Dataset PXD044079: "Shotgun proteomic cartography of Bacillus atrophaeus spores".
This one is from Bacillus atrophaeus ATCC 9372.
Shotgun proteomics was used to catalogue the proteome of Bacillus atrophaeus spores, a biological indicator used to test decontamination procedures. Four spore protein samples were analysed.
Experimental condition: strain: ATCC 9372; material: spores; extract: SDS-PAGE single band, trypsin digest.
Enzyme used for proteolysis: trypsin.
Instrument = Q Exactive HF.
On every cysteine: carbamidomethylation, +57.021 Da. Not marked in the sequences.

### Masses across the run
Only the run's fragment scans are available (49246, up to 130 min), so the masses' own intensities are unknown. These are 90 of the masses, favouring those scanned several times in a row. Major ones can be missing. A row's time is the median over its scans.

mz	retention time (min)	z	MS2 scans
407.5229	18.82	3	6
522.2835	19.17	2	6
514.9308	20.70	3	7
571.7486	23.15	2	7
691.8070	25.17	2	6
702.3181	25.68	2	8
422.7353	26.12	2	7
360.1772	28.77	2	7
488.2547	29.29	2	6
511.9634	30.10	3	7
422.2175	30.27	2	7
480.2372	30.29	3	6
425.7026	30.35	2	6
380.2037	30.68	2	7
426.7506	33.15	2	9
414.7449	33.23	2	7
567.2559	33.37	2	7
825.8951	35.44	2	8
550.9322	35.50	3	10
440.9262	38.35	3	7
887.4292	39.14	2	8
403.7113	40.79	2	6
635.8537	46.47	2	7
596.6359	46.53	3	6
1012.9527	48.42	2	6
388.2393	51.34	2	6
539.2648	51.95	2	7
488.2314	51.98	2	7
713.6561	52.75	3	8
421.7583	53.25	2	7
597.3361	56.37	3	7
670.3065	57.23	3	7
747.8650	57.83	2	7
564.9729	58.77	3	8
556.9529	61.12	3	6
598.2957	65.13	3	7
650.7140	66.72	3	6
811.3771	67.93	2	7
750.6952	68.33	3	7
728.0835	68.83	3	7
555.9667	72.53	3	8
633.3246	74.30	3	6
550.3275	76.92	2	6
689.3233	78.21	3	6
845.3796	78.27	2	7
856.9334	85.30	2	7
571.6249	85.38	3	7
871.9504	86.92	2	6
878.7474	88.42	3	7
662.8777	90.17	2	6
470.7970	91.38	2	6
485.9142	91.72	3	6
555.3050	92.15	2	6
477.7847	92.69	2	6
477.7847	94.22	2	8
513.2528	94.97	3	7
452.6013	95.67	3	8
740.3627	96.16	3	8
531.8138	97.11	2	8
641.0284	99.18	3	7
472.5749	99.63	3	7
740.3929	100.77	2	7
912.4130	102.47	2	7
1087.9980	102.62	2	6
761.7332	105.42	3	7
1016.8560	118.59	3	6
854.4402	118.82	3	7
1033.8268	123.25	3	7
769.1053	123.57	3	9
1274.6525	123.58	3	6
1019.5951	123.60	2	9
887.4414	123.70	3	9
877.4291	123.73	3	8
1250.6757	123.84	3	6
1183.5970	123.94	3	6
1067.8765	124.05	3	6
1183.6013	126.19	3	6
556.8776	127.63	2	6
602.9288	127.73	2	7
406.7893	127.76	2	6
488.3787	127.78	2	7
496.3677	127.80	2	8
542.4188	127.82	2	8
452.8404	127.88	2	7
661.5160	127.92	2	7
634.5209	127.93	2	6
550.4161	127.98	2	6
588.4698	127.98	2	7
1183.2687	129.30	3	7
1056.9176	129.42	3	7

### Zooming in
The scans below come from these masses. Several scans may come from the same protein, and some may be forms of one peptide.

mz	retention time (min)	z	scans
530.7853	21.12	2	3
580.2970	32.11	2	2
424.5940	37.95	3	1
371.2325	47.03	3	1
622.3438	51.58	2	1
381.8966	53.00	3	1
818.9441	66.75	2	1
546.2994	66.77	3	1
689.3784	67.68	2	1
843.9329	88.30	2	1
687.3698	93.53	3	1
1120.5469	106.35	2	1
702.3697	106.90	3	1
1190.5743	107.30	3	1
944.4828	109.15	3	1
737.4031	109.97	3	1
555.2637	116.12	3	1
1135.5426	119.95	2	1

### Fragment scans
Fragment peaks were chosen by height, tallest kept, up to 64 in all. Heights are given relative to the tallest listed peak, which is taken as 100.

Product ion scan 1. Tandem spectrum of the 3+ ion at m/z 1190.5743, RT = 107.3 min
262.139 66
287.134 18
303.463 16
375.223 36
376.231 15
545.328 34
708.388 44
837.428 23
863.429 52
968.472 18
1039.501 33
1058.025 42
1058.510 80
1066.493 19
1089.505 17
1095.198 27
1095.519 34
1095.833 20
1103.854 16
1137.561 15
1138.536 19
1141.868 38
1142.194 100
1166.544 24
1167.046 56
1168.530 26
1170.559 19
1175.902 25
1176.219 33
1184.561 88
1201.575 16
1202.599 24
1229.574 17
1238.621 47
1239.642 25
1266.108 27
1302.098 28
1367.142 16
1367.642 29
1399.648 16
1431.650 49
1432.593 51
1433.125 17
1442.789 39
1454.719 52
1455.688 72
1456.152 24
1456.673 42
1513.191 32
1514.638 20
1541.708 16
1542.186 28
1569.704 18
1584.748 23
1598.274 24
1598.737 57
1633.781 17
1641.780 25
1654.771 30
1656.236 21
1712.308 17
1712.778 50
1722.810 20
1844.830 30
Peaks accounted for: none
Matches: unassigned

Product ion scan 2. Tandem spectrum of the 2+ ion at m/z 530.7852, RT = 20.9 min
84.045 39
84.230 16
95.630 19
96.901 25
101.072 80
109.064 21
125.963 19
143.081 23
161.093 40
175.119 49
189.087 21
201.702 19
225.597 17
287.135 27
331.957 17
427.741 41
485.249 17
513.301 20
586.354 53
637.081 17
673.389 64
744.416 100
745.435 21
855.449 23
Peaks accounted for:
ion	m/z
immonium Q-NH3	84.045
immonium Q	101.072
a(2)	161.093
b(2)	189.087
internal-SQA	287.135
y(8)-H2O^2	427.741
y(5)	586.354
y(6)	673.389
y(7)	744.416
y(8)-NH3	855.449
Matches:
1. TSQASPQTIK (confidence 0.90)
Protein: DegV family protein (BATR1942_03170, A0ABM5LUK0)

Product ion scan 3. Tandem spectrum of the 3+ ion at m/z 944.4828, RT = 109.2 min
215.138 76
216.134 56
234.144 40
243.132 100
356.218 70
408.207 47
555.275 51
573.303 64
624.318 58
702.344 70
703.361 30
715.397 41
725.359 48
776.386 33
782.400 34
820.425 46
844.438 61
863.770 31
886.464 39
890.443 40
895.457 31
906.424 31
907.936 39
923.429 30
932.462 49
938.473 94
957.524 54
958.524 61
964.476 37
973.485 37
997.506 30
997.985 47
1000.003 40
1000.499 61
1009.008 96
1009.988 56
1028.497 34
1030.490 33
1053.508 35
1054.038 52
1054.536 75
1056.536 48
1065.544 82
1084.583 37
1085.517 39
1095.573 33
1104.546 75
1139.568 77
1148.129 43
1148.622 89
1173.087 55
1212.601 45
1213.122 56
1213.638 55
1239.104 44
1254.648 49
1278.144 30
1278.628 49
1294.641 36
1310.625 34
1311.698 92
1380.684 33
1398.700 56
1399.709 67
Peaks accounted for:
ion	m/z
a(2)	215.138
y(2)-H2O	216.134
y(2)	234.144
b(2)	243.132
b(3)	356.218
y(4)	408.207
y(5)	555.275
b(5)	624.318
y(6)	702.344
b(6)	725.359
b(7)-H2O	820.425
y(26)^3	863.770
y(8)	886.464
b(8)	895.457
b(19)-H2O^2	907.936
parent-H2O^3	938.473
b(9)-H2O	964.476
b(20)^2	973.485
y(21)^2	997.506
b(21)-H2O^2	1000.003
b(21)-H2O^2 iso1	1000.499
b(21)^2	1009.008
y(22)^2	1054.038
y(22)^2 iso1	1054.536
b(22)-H2O^2	1056.536
b(22)^2	1065.544
y(23)-H2O^2	1095.573
y(23)^2	1104.546
y(24)^2	1173.087
b(24)^2	1212.601
y(12)	1254.648
b(13)-H2O	1278.628
y(13)-NH3	1294.641
y(13)	1311.698
y(14)-H2O	1380.684
y(14)	1398.700
y(14) iso1	1399.709
Matches:
1. EIIMHTIGSAVGSHSGPGTLAIFFSSKS (confidence 0.99)
Protein: DegV family protein (BATR1942_03170, A0ABM5LUK0)

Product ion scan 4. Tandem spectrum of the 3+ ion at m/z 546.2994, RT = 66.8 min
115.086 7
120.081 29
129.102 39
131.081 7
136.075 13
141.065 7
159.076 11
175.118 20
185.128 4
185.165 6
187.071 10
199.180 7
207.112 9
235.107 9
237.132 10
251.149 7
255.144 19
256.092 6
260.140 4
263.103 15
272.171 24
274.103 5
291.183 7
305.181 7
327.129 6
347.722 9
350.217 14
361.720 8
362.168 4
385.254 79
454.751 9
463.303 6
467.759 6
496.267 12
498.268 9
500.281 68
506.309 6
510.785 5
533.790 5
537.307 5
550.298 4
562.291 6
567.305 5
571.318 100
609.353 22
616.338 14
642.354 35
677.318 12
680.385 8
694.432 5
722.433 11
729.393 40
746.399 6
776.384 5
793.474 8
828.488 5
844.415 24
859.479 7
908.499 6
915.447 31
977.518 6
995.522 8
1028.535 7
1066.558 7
Peaks accounted for:
ion	m/z
internal-SA-CO	131.081
internal-SA-H2O	141.065
internal-SA	159.076
y(1)	175.118
internal-IA	185.128
internal-AD	187.071
internal-VH	237.132
internal-HL	251.149
y(2)-NH3	255.144
internal-ADS-H2O	256.092
b(2)	260.140
y(2)	272.171
internal-ADS	274.103
b(5)^2	305.181
internal-VHL	350.217
b(6)^2	361.720
y(3)	385.254
b(8)^2	454.751
internal-VHLI	463.303
b(4)	496.267
b(9)^2	498.268
y(4)	500.281
b(10)^2	533.790
y(5)	571.318
b(5)	609.353
y(6)	642.354
b(6)	722.433
y(7)	729.393
b(7)	793.474
y(8)	844.415
b(8)	908.499
y(9)	915.447
b(9)-H2O	977.518
b(9)	995.522
y(10)	1028.535
b(10)	1066.558
Matches:
1. MKVHLIADSAADLPR (confidence 0.98)
Protein: DegV family protein (BATR1942_03170, A0ABM5LUK0)

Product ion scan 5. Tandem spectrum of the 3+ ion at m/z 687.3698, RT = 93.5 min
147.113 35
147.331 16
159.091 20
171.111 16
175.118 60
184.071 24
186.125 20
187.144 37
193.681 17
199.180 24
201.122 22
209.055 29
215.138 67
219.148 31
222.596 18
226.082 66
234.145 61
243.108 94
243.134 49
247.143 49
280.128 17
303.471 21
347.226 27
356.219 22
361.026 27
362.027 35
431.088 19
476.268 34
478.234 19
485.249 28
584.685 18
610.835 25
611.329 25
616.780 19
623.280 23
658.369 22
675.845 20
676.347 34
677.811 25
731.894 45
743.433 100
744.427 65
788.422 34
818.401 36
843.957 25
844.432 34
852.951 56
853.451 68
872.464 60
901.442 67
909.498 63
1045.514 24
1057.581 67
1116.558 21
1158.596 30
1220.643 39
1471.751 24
Peaks accounted for:
ion	m/z
y(1)	147.113
internal-AV	171.111
internal-IS	201.122
internal-LE-CO	215.138
b(2)-NH3	226.082
y(2)	234.145
b(2)	243.108
internal-LE	243.134
y(3)	347.226
internal-LEL	356.219
y(4)	476.268
y(11)^2	610.835
y(13)^2	731.894
y(7)	743.433
y(14)^2	788.422
y(15)-H2O^2	843.957
y(15)-NH3^2	844.432
y(15)^2	852.951
y(15)^2 iso1	853.451
y(8)	872.464
y(16)^2	909.498
y(10)	1057.581
y(11)	1220.643
Matches:
1. NQLELLEYGKEPAVEISK (confidence 0.99)
Protein: Toxic anion resistance protein (BATR1942_20120, A0ABN3ZFU6)

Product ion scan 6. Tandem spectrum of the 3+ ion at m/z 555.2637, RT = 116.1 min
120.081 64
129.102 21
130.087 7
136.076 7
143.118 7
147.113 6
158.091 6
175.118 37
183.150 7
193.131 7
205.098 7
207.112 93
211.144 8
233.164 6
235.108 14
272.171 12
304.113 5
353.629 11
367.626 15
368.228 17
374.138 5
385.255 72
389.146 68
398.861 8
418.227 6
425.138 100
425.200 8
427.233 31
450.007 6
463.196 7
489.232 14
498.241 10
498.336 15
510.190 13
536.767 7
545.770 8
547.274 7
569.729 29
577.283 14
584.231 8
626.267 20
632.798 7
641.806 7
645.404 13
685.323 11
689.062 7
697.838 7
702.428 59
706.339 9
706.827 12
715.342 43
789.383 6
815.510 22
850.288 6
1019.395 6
Peaks accounted for:
ion	m/z
immonium F	120.081
y(1)-NH3	158.091
y(1)	175.118
internal-IP-CO	183.150
y(3)^2	193.131
internal-GF	205.098
a(2)	207.112
internal-IP	211.144
b(2)	235.108
y(3)-NH3	368.228
y(3)	385.255
y(4)	498.336
y(10)^2	577.283
y(11)-H2O^2	632.798
y(11)^2	641.806
y(5)	645.404
y(6)	702.428
y(12)-H2O^2	706.339
y(12)-NH3^2	706.827
y(12)^2	715.342
y(7)	815.510
Matches:
1. SFFEANDIGFIPLR and a calcium ion in place of two protons (+37.947 Da), position not fixed by the fragments (confidence 0.90)
Protein: DegV family protein (BATR1942_03170, A0ABM5LUK0)

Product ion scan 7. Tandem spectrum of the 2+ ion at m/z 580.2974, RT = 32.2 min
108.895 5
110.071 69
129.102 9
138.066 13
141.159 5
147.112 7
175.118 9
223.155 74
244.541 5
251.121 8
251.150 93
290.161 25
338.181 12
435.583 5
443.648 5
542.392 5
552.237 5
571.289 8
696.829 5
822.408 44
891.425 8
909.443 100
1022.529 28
Peaks accounted for:
ion	m/z
immonium H	110.071
y(1)	175.118
a(2)	223.155
b(2)	251.150
b(3)	338.181
parent-H2O^2	571.289
b(8)	822.408
y(8)-H2O	891.425
y(8)	909.443
y(9)	1022.529
Matches:
1. HLSPSVNSYR (confidence 0.99)
Protein: Rqc2 homolog RqcH (rqcH, A0ABN3Z9R2)

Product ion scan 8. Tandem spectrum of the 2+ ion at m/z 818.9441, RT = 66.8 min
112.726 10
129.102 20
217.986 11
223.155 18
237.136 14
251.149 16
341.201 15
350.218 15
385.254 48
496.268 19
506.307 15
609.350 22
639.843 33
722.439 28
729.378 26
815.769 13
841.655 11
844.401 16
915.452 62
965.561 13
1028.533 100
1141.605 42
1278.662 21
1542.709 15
The same neutral mass as scan 4, in a different charge state and at about the same time. Shared peaks include scan 4's b(4), b(5), b(6), y(3), y(7), y(8), y(9) and y(10).
Peaks accounted for:
ion	m/z
internal-HL-CO	223.155
internal-HL	251.149
b(3)-H2O	341.201
internal-VHL	350.218
y(3)	385.254
b(4)	496.268
b(5)	609.350
y(12)^2	639.843
b(6)	722.439
y(7)	729.378
y(8)	844.401
y(9)	915.452
y(10)	1028.533
y(11)	1141.605
y(12)	1278.662
Matches:
1. MKVHLIADSAADLPR (confidence 0.99)
Protein: DegV family protein (BATR1942_03170, A0ABM5LUK0)

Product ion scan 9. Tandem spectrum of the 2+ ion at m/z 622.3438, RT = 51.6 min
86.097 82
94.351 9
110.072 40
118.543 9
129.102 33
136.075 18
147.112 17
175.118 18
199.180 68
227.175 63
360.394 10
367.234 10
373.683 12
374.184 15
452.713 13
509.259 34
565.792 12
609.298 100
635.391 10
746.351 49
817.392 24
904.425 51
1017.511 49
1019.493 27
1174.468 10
Peaks accounted for:
ion	m/z
immonium L/I	86.097
immonium H	110.072
immonium Y	136.075
y(1)	175.118
a(2)	199.180
b(2)	227.175
y(6)^2	373.683
y(8)^2	452.713
y(9)^2	509.259
y(10)^2	565.792
y(5)	609.298
b(6)	635.391
y(6)	746.351
y(7)	817.392
y(8)	904.425
y(9)	1017.511
Matches:
1. LLLSAHPSYSR (confidence 0.99)
Protein: Rqc2 homolog RqcH (rqcH, A0ABN3Z9R2)

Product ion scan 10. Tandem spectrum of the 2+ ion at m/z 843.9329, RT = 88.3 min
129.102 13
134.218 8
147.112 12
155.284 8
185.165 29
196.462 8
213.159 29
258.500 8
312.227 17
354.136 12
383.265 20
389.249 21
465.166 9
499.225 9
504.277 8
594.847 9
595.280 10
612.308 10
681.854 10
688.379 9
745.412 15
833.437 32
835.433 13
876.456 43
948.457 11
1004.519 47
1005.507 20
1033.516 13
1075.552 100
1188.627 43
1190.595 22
Peaks accounted for:
ion	m/z
b(5)-NH3	354.136
y(3)	389.249
b(6)	499.225
y(4)	504.277
b(7)-NH3	595.280
b(7)	612.308
y(6)	745.412
y(7)	876.456
y(8)	1004.519
y(9)	1075.552
y(10)	1188.627
Matches:
1. AAGGNQLAQMQLDTLR (confidence 0.90)
Protein: Toxic anion resistance protein (BATR1942_20120, A0ABN3ZFU6)
Apparently also in the isolation window: VIVAINKDPEAEIFK [z=2] - y(1) 147.112, b(2) 213.159, b(3) 312.227, b(4) 383.265, y(7) 833.437, y(8) 948.457, y(10) 1190.595

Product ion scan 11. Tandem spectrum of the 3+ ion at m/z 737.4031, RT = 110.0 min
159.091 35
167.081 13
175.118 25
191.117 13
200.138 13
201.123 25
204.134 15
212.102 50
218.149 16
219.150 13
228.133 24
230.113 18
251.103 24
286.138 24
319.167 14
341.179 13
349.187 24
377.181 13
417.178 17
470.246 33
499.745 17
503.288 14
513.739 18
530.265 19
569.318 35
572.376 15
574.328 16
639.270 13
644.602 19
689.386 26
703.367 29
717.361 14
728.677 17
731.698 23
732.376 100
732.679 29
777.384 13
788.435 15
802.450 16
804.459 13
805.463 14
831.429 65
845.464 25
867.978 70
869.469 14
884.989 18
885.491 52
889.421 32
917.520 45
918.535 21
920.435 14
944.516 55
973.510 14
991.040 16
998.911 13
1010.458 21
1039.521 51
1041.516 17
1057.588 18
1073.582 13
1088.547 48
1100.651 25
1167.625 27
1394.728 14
Peaks accounted for:
ion	m/z
y(2)	204.134
b(3)-H2O	212.102
internal-GGL	228.133
b(3)	230.113
y(3)	319.167
a(4)	349.187
b(4)	377.181
b(8)	703.367
y(14)-NH3^2	802.450
y(16)^2	867.978
y(17)^2	917.520
y(18)^2	991.040
y(9)	1039.521
y(10)	1167.625
y(12)	1394.728
Matches:
1. ASAFVGGLLNIKPLLHMEDGK (confidence 0.90)
Protein: DegV family protein (BATR1942_03170, A0ABM5LUK0)
Apparently also in the isolation window: DYNQVKDFIDQIYVTHGR [z=3] - y(1) 175.118, y(4) 470.246, y(5) 569.318, y(6) 732.376, y(7) 845.464, b(8) 1010.458, y(9) 1088.547

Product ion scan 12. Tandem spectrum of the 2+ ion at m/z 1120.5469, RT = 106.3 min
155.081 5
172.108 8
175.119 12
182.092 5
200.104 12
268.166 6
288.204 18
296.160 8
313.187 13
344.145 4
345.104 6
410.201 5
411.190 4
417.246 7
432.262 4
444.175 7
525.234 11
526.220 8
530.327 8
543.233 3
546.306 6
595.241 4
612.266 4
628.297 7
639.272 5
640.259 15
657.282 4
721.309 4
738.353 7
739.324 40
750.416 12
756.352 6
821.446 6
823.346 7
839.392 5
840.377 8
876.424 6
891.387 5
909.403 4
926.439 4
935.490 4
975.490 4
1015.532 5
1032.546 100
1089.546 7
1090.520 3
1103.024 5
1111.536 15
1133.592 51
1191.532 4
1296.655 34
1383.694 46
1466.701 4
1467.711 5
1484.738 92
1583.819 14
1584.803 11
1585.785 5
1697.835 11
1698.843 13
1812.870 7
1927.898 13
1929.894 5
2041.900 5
Peaks accounted for:
ion	m/z
a(2)	172.108
y(1)	175.119
b(2)-H2O	182.092
b(2)	200.104
y(2)	288.204
b(3)-NH3	296.160
b(3)	313.187
internal-IDD	344.145
internal-DDN	345.104
b(4)-H2O	410.201
b(4)-NH3	411.190
y(3)	417.246
internal-DDNV	444.175
b(5)-H2O	525.234
b(5)-NH3	526.220
y(4)	530.327
b(5)	543.233
b(6)-H2O	639.272
b(6)-NH3	640.259
b(6)	657.282
b(7)-H2O	738.353
b(7)-NH3	739.324
y(6)	750.416
b(7)	756.352
y(7)	821.446
b(8)-H2O	839.392
b(8)-NH3	840.377
y(8)	935.490
y(9)-NH3	1015.532
y(9)	1032.546
parent-H2O^2	1111.536
y(10)	1133.592
b(11)-NH3	1191.532
y(11)	1296.655
y(12)	1383.694
y(13)-H2O	1466.701
y(13)-NH3	1467.711
y(13)	1484.738
y(14)	1583.819
y(15)	1697.835
y(15) iso1	1698.843
y(16)	1812.870
y(17)	1927.898
Matches:
1. QAIDDNVTSYTPNAGYLELR (confidence 0.99)
Protein: Aminotransferase (BATR1942_04765, A0ABM5LVV6)

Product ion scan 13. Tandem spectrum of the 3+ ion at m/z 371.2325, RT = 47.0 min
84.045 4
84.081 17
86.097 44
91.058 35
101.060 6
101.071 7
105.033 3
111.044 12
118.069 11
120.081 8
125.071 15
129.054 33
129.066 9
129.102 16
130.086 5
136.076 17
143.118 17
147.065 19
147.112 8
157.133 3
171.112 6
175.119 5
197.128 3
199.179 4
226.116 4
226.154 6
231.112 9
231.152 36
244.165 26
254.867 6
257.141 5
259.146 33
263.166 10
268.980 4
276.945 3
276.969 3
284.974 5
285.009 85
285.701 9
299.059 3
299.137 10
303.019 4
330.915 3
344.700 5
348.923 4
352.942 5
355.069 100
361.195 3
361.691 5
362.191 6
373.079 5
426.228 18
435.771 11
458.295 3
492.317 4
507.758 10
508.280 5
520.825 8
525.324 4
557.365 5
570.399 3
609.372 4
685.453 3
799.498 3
Peaks accounted for:
ion	m/z
immonium K-NH3	84.081
immonium L/I	86.097
a(2)	101.071
b(2)	129.066
y(1)-H2O	129.102
y(1)-NH3	130.086
y(1)	147.112
y(2)-H2O	226.154
y(2)	244.165
y(8)^2	435.771
y(4)	458.295
y(9)^2	492.317
y(10)^2	520.825
y(5)	557.365
y(6)	685.453
y(7)	799.498
Matches:
1. AGLANKVTLPK (confidence 0.99)
Protein: Rqc2 homolog RqcH (rqcH, A0ABN3Z9R2)

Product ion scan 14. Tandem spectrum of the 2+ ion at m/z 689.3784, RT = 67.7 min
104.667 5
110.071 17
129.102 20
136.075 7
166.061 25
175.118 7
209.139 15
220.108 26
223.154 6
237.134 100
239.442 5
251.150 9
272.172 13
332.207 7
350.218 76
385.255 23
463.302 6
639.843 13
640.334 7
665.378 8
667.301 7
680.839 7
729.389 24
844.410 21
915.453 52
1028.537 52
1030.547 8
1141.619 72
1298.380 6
Against scan 8, the neutral mass is about 259.13 Da lighter. Recurring here: scan 8's y(3), y(7), y(8), y(9), y(10), y(11) and y(12)^2. Moved by the same mass: that scan's b(4) to 237.134 (b(2) here), b(5) to 350.218 (b(3) here), b(6) to 463.302 (b(4) here).
Peaks accounted for:
ion	m/z
immonium H	110.071
y(1)	175.118
a(2)	209.139
internal-HL-CO	223.154
b(2)	237.134
internal-HL	251.150
y(2)	272.172
b(3)-H2O	332.207
b(3)	350.218
y(3)	385.255
b(4)	463.302
y(12)^2	639.843
y(7)	729.389
y(8)	844.410
y(9)	915.453
y(10)	1028.537
y(11)	1141.619
Matches:
1. VHLIADSAADLPR (confidence 0.99)
Protein: DegV family protein (BATR1942_03170, A0ABM5LUK0)

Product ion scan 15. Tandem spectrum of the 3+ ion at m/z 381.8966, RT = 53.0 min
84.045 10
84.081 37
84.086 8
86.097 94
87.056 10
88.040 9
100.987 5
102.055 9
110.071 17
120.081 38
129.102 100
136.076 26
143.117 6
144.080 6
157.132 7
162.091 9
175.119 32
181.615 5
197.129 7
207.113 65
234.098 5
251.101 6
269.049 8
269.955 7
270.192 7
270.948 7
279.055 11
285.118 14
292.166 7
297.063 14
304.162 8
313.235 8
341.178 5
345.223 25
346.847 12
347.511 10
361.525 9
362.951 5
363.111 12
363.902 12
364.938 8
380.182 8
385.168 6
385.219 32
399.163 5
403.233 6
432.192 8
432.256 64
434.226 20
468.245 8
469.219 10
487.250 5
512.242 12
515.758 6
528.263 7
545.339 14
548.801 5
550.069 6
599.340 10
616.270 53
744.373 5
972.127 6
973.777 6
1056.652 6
Peaks accounted for:
ion	m/z
immonium E-H2O	84.045
immonium K-NH3	84.081
immonium L/I	86.097
immonium E	102.055
y(1)	175.119
y(2)-H2O	270.192
y(3)	345.223
y(4)	432.256
y(5)	545.339
b(5)	599.340
Matches:
1. VKEIEISGIR (confidence 0.90)
Protein: Aminotransferase (BATR1942_04765, A0ABM5LVV6)

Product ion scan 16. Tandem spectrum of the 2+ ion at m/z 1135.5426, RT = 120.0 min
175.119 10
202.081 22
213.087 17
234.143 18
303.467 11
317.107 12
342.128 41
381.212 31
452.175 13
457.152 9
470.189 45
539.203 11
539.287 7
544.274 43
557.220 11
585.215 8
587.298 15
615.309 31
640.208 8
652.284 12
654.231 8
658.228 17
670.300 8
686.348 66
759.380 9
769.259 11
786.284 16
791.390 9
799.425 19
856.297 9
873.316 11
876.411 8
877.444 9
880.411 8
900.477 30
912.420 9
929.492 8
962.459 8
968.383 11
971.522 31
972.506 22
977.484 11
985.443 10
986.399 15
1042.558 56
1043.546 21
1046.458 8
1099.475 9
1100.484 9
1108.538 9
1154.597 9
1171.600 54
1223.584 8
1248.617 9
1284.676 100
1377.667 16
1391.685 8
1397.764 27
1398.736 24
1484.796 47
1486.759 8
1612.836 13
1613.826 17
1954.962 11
Peaks accounted for:
ion	m/z
b(2)	202.081
internal-DP	213.087
y(2)	234.143
b(3)	317.107
internal-PDE	342.128
y(3)	381.212
internal-DPDE	457.152
internal-PDEQ	470.189
y(4)	544.274
internal-PDEQS	557.220
y(5)	615.309
b(6)	658.228
internal-PDEQSI	670.300
y(6)	686.348
b(7)-NH3	769.259
b(7)	786.284
y(7)	799.425
b(8)-NH3	856.297
b(8)	873.316
y(8)	900.477
b(9)-H2O	968.383
y(9)	971.522
y(18)^2	977.484
b(9)	986.399
y(10)	1042.558
b(10)	1099.475
b(10) iso1	1100.484
y(11)	1171.600
y(12)	1284.676
y(13)	1397.764
y(14)	1484.796
y(15)	1612.836
y(15) iso1	1613.826
Matches:
1. NSDPDEQSILEAATIAAYFSK (confidence 0.99)
Protein: Rqc2 homolog RqcH (rqcH, A0ABN3Z9R2)

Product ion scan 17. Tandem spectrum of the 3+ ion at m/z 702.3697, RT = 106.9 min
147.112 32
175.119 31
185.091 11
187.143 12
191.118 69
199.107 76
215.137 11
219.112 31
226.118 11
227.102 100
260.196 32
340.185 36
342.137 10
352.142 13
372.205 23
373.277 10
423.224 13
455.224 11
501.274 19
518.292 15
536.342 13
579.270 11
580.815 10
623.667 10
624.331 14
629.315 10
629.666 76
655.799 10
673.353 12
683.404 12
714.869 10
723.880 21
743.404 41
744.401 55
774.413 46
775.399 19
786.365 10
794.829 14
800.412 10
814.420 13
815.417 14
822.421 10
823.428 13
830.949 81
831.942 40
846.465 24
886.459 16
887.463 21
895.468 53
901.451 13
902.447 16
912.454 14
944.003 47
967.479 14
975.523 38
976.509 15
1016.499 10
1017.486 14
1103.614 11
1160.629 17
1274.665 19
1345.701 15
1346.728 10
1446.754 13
Peaks accounted for:
ion	m/z
y(1)	147.112
y(3)^2	187.143
a(2)	191.118
internal-PE-CO	199.107
internal-LT	215.137
b(2)	219.112
internal-PE	227.102
y(2)	260.196
internal-PEL	340.185
y(3)	373.277
y(4)	536.342
y(9)^2	580.815
y(10)-NH3^2	629.315
y(16)^3	629.666
y(11)^2	673.353
y(5)	683.404
y(12)-H2O^2	714.869
y(12)^2	723.880
y(13)^2	774.413
y(14)-NH3^2	822.421
y(14)^2	830.949
y(6)	846.465
y(15)-H2O^2	886.459
y(15)^2	895.468
y(16)^2	944.003
y(7)	975.523
y(8)	1103.614
y(9)	1160.629
y(10)	1274.665
y(11)	1345.701
y(12)	1446.754
Matches:
1. FAPELTTANGKEYFYLLK (confidence 0.99)
Protein: Rqc2 homolog RqcH (rqcH, A0ABN3Z9R2)

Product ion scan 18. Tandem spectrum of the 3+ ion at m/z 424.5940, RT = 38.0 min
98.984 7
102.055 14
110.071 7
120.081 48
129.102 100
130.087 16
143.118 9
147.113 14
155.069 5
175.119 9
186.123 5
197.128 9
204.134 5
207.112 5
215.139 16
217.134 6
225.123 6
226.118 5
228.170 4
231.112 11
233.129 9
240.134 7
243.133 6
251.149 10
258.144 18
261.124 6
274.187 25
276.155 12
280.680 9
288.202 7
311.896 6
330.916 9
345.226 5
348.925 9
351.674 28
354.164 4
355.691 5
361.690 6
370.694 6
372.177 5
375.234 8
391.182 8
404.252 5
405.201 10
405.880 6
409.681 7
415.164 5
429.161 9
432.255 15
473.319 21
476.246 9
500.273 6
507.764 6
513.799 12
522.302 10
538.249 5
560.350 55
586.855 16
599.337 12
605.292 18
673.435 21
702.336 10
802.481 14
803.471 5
Compared with scan 15, the neutral mass is about 128.09 Da heavier. Shared peaks include scan 15's b(5). Moved by the same mass: scan 15's y(3) to 473.319 (y(4) here), y(4) to 560.350 (y(5) here), y(5) to 673.435 (y(6) here).
Peaks accounted for:
ion	m/z
immonium E	102.055
y(1)-H2O	129.102
y(1)-NH3	130.087
y(1)	147.113
b(2)	228.170
internal-ISG-H2O	240.134
internal-ISG	258.144
y(5)^2	280.680
internal-EIE-H2O	354.164
internal-EIE	372.177
y(4)	473.319
internal-KEIE	500.273
y(9)-H2O^2	513.799
y(5)	560.350
y(10)^2	586.855
b(5)	599.337
y(6)	673.435
y(7)	802.481
Matches:
1. VKEIEISGIRK (confidence 0.99)
Protein: Aminotransferase (BATR1942_04765, A0ABM5LVV6)

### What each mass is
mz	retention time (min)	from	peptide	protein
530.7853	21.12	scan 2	TSQASPQTIK	DegV family protein (A0ABM5LUK0)
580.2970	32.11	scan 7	HLSPSVNSYR	rqcH
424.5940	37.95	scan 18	VKEIEISGIRK	Aminotransferase (A0ABM5LVV6)
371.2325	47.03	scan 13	AGLANKVTLPK	rqcH
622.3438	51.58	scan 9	LLLSAHPSYSR	rqcH
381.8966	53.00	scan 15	VKEIEISGIR	Aminotransferase (A0ABM5LVV6)
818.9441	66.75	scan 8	MKVHLIADSAADLPR	DegV family protein (A0ABM5LUK0)
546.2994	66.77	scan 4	MKVHLIADSAADLPR	DegV family protein (A0ABM5LUK0)
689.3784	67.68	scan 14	VHLIADSAADLPR	DegV family protein (A0ABM5LUK0)
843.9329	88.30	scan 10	AAGGNQLAQMQLDTLR	Toxic anion resistance protein (A0ABN3ZFU6)
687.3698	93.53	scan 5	NQLELLEYGKEPAVEISK	Toxic anion resistance protein (A0ABN3ZFU6)
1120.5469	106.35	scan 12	QAIDDNVTSYTPNAGYLELR	Aminotransferase (A0ABM5LVV6)
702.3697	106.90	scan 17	FAPELTTANGKEYFYLLK	rqcH
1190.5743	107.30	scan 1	unknown	-
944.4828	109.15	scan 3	EIIMHTIGSAVGSHSGPGTLAIFFSSKS	DegV family protein (A0ABM5LUK0)
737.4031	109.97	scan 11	ASAFVGGLLNIKPLLHMEDGK	DegV family protein (A0ABM5LUK0)
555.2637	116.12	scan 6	SFFEANDIGFIPLR with a calcium ion in place of two protons (+37.947 Da) (unlocalised)	DegV family protein (A0ABM5LUK0)
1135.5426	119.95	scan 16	NSDPDEQSILEAATIAAYFSK	rqcH

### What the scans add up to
- Scans 2, 3, 4, 6, 8, 11 and 14: 6 peptides of DegV family protein (BATR1942_03170, A0ABM5LUK0). These scans cover residues 1-29, 60-69, 178-198 and 257-284 of its 284 residues.
- Scans 5 and 10: 2 peptides of Toxic anion resistance protein (BATR1942_20120, A0ABN3ZFU6). These scans cover residues 46-63 and 191-206 of its 363 residues.
- Scans 7, 9, 13, 16 and 17: 5 peptides of Rqc2 homolog RqcH (rqcH, A0ABN3Z9R2). These scans cover residues 48-58, 145-154, 215-225, 239-256 and 499-519 of its 570 residues.
- Scans 12, 15 and 18: 3 peptides of Aminotransferase (BATR1942_04765, A0ABM5LVV6). These scans cover residues 9-19 and 52-71 of its 389 residues.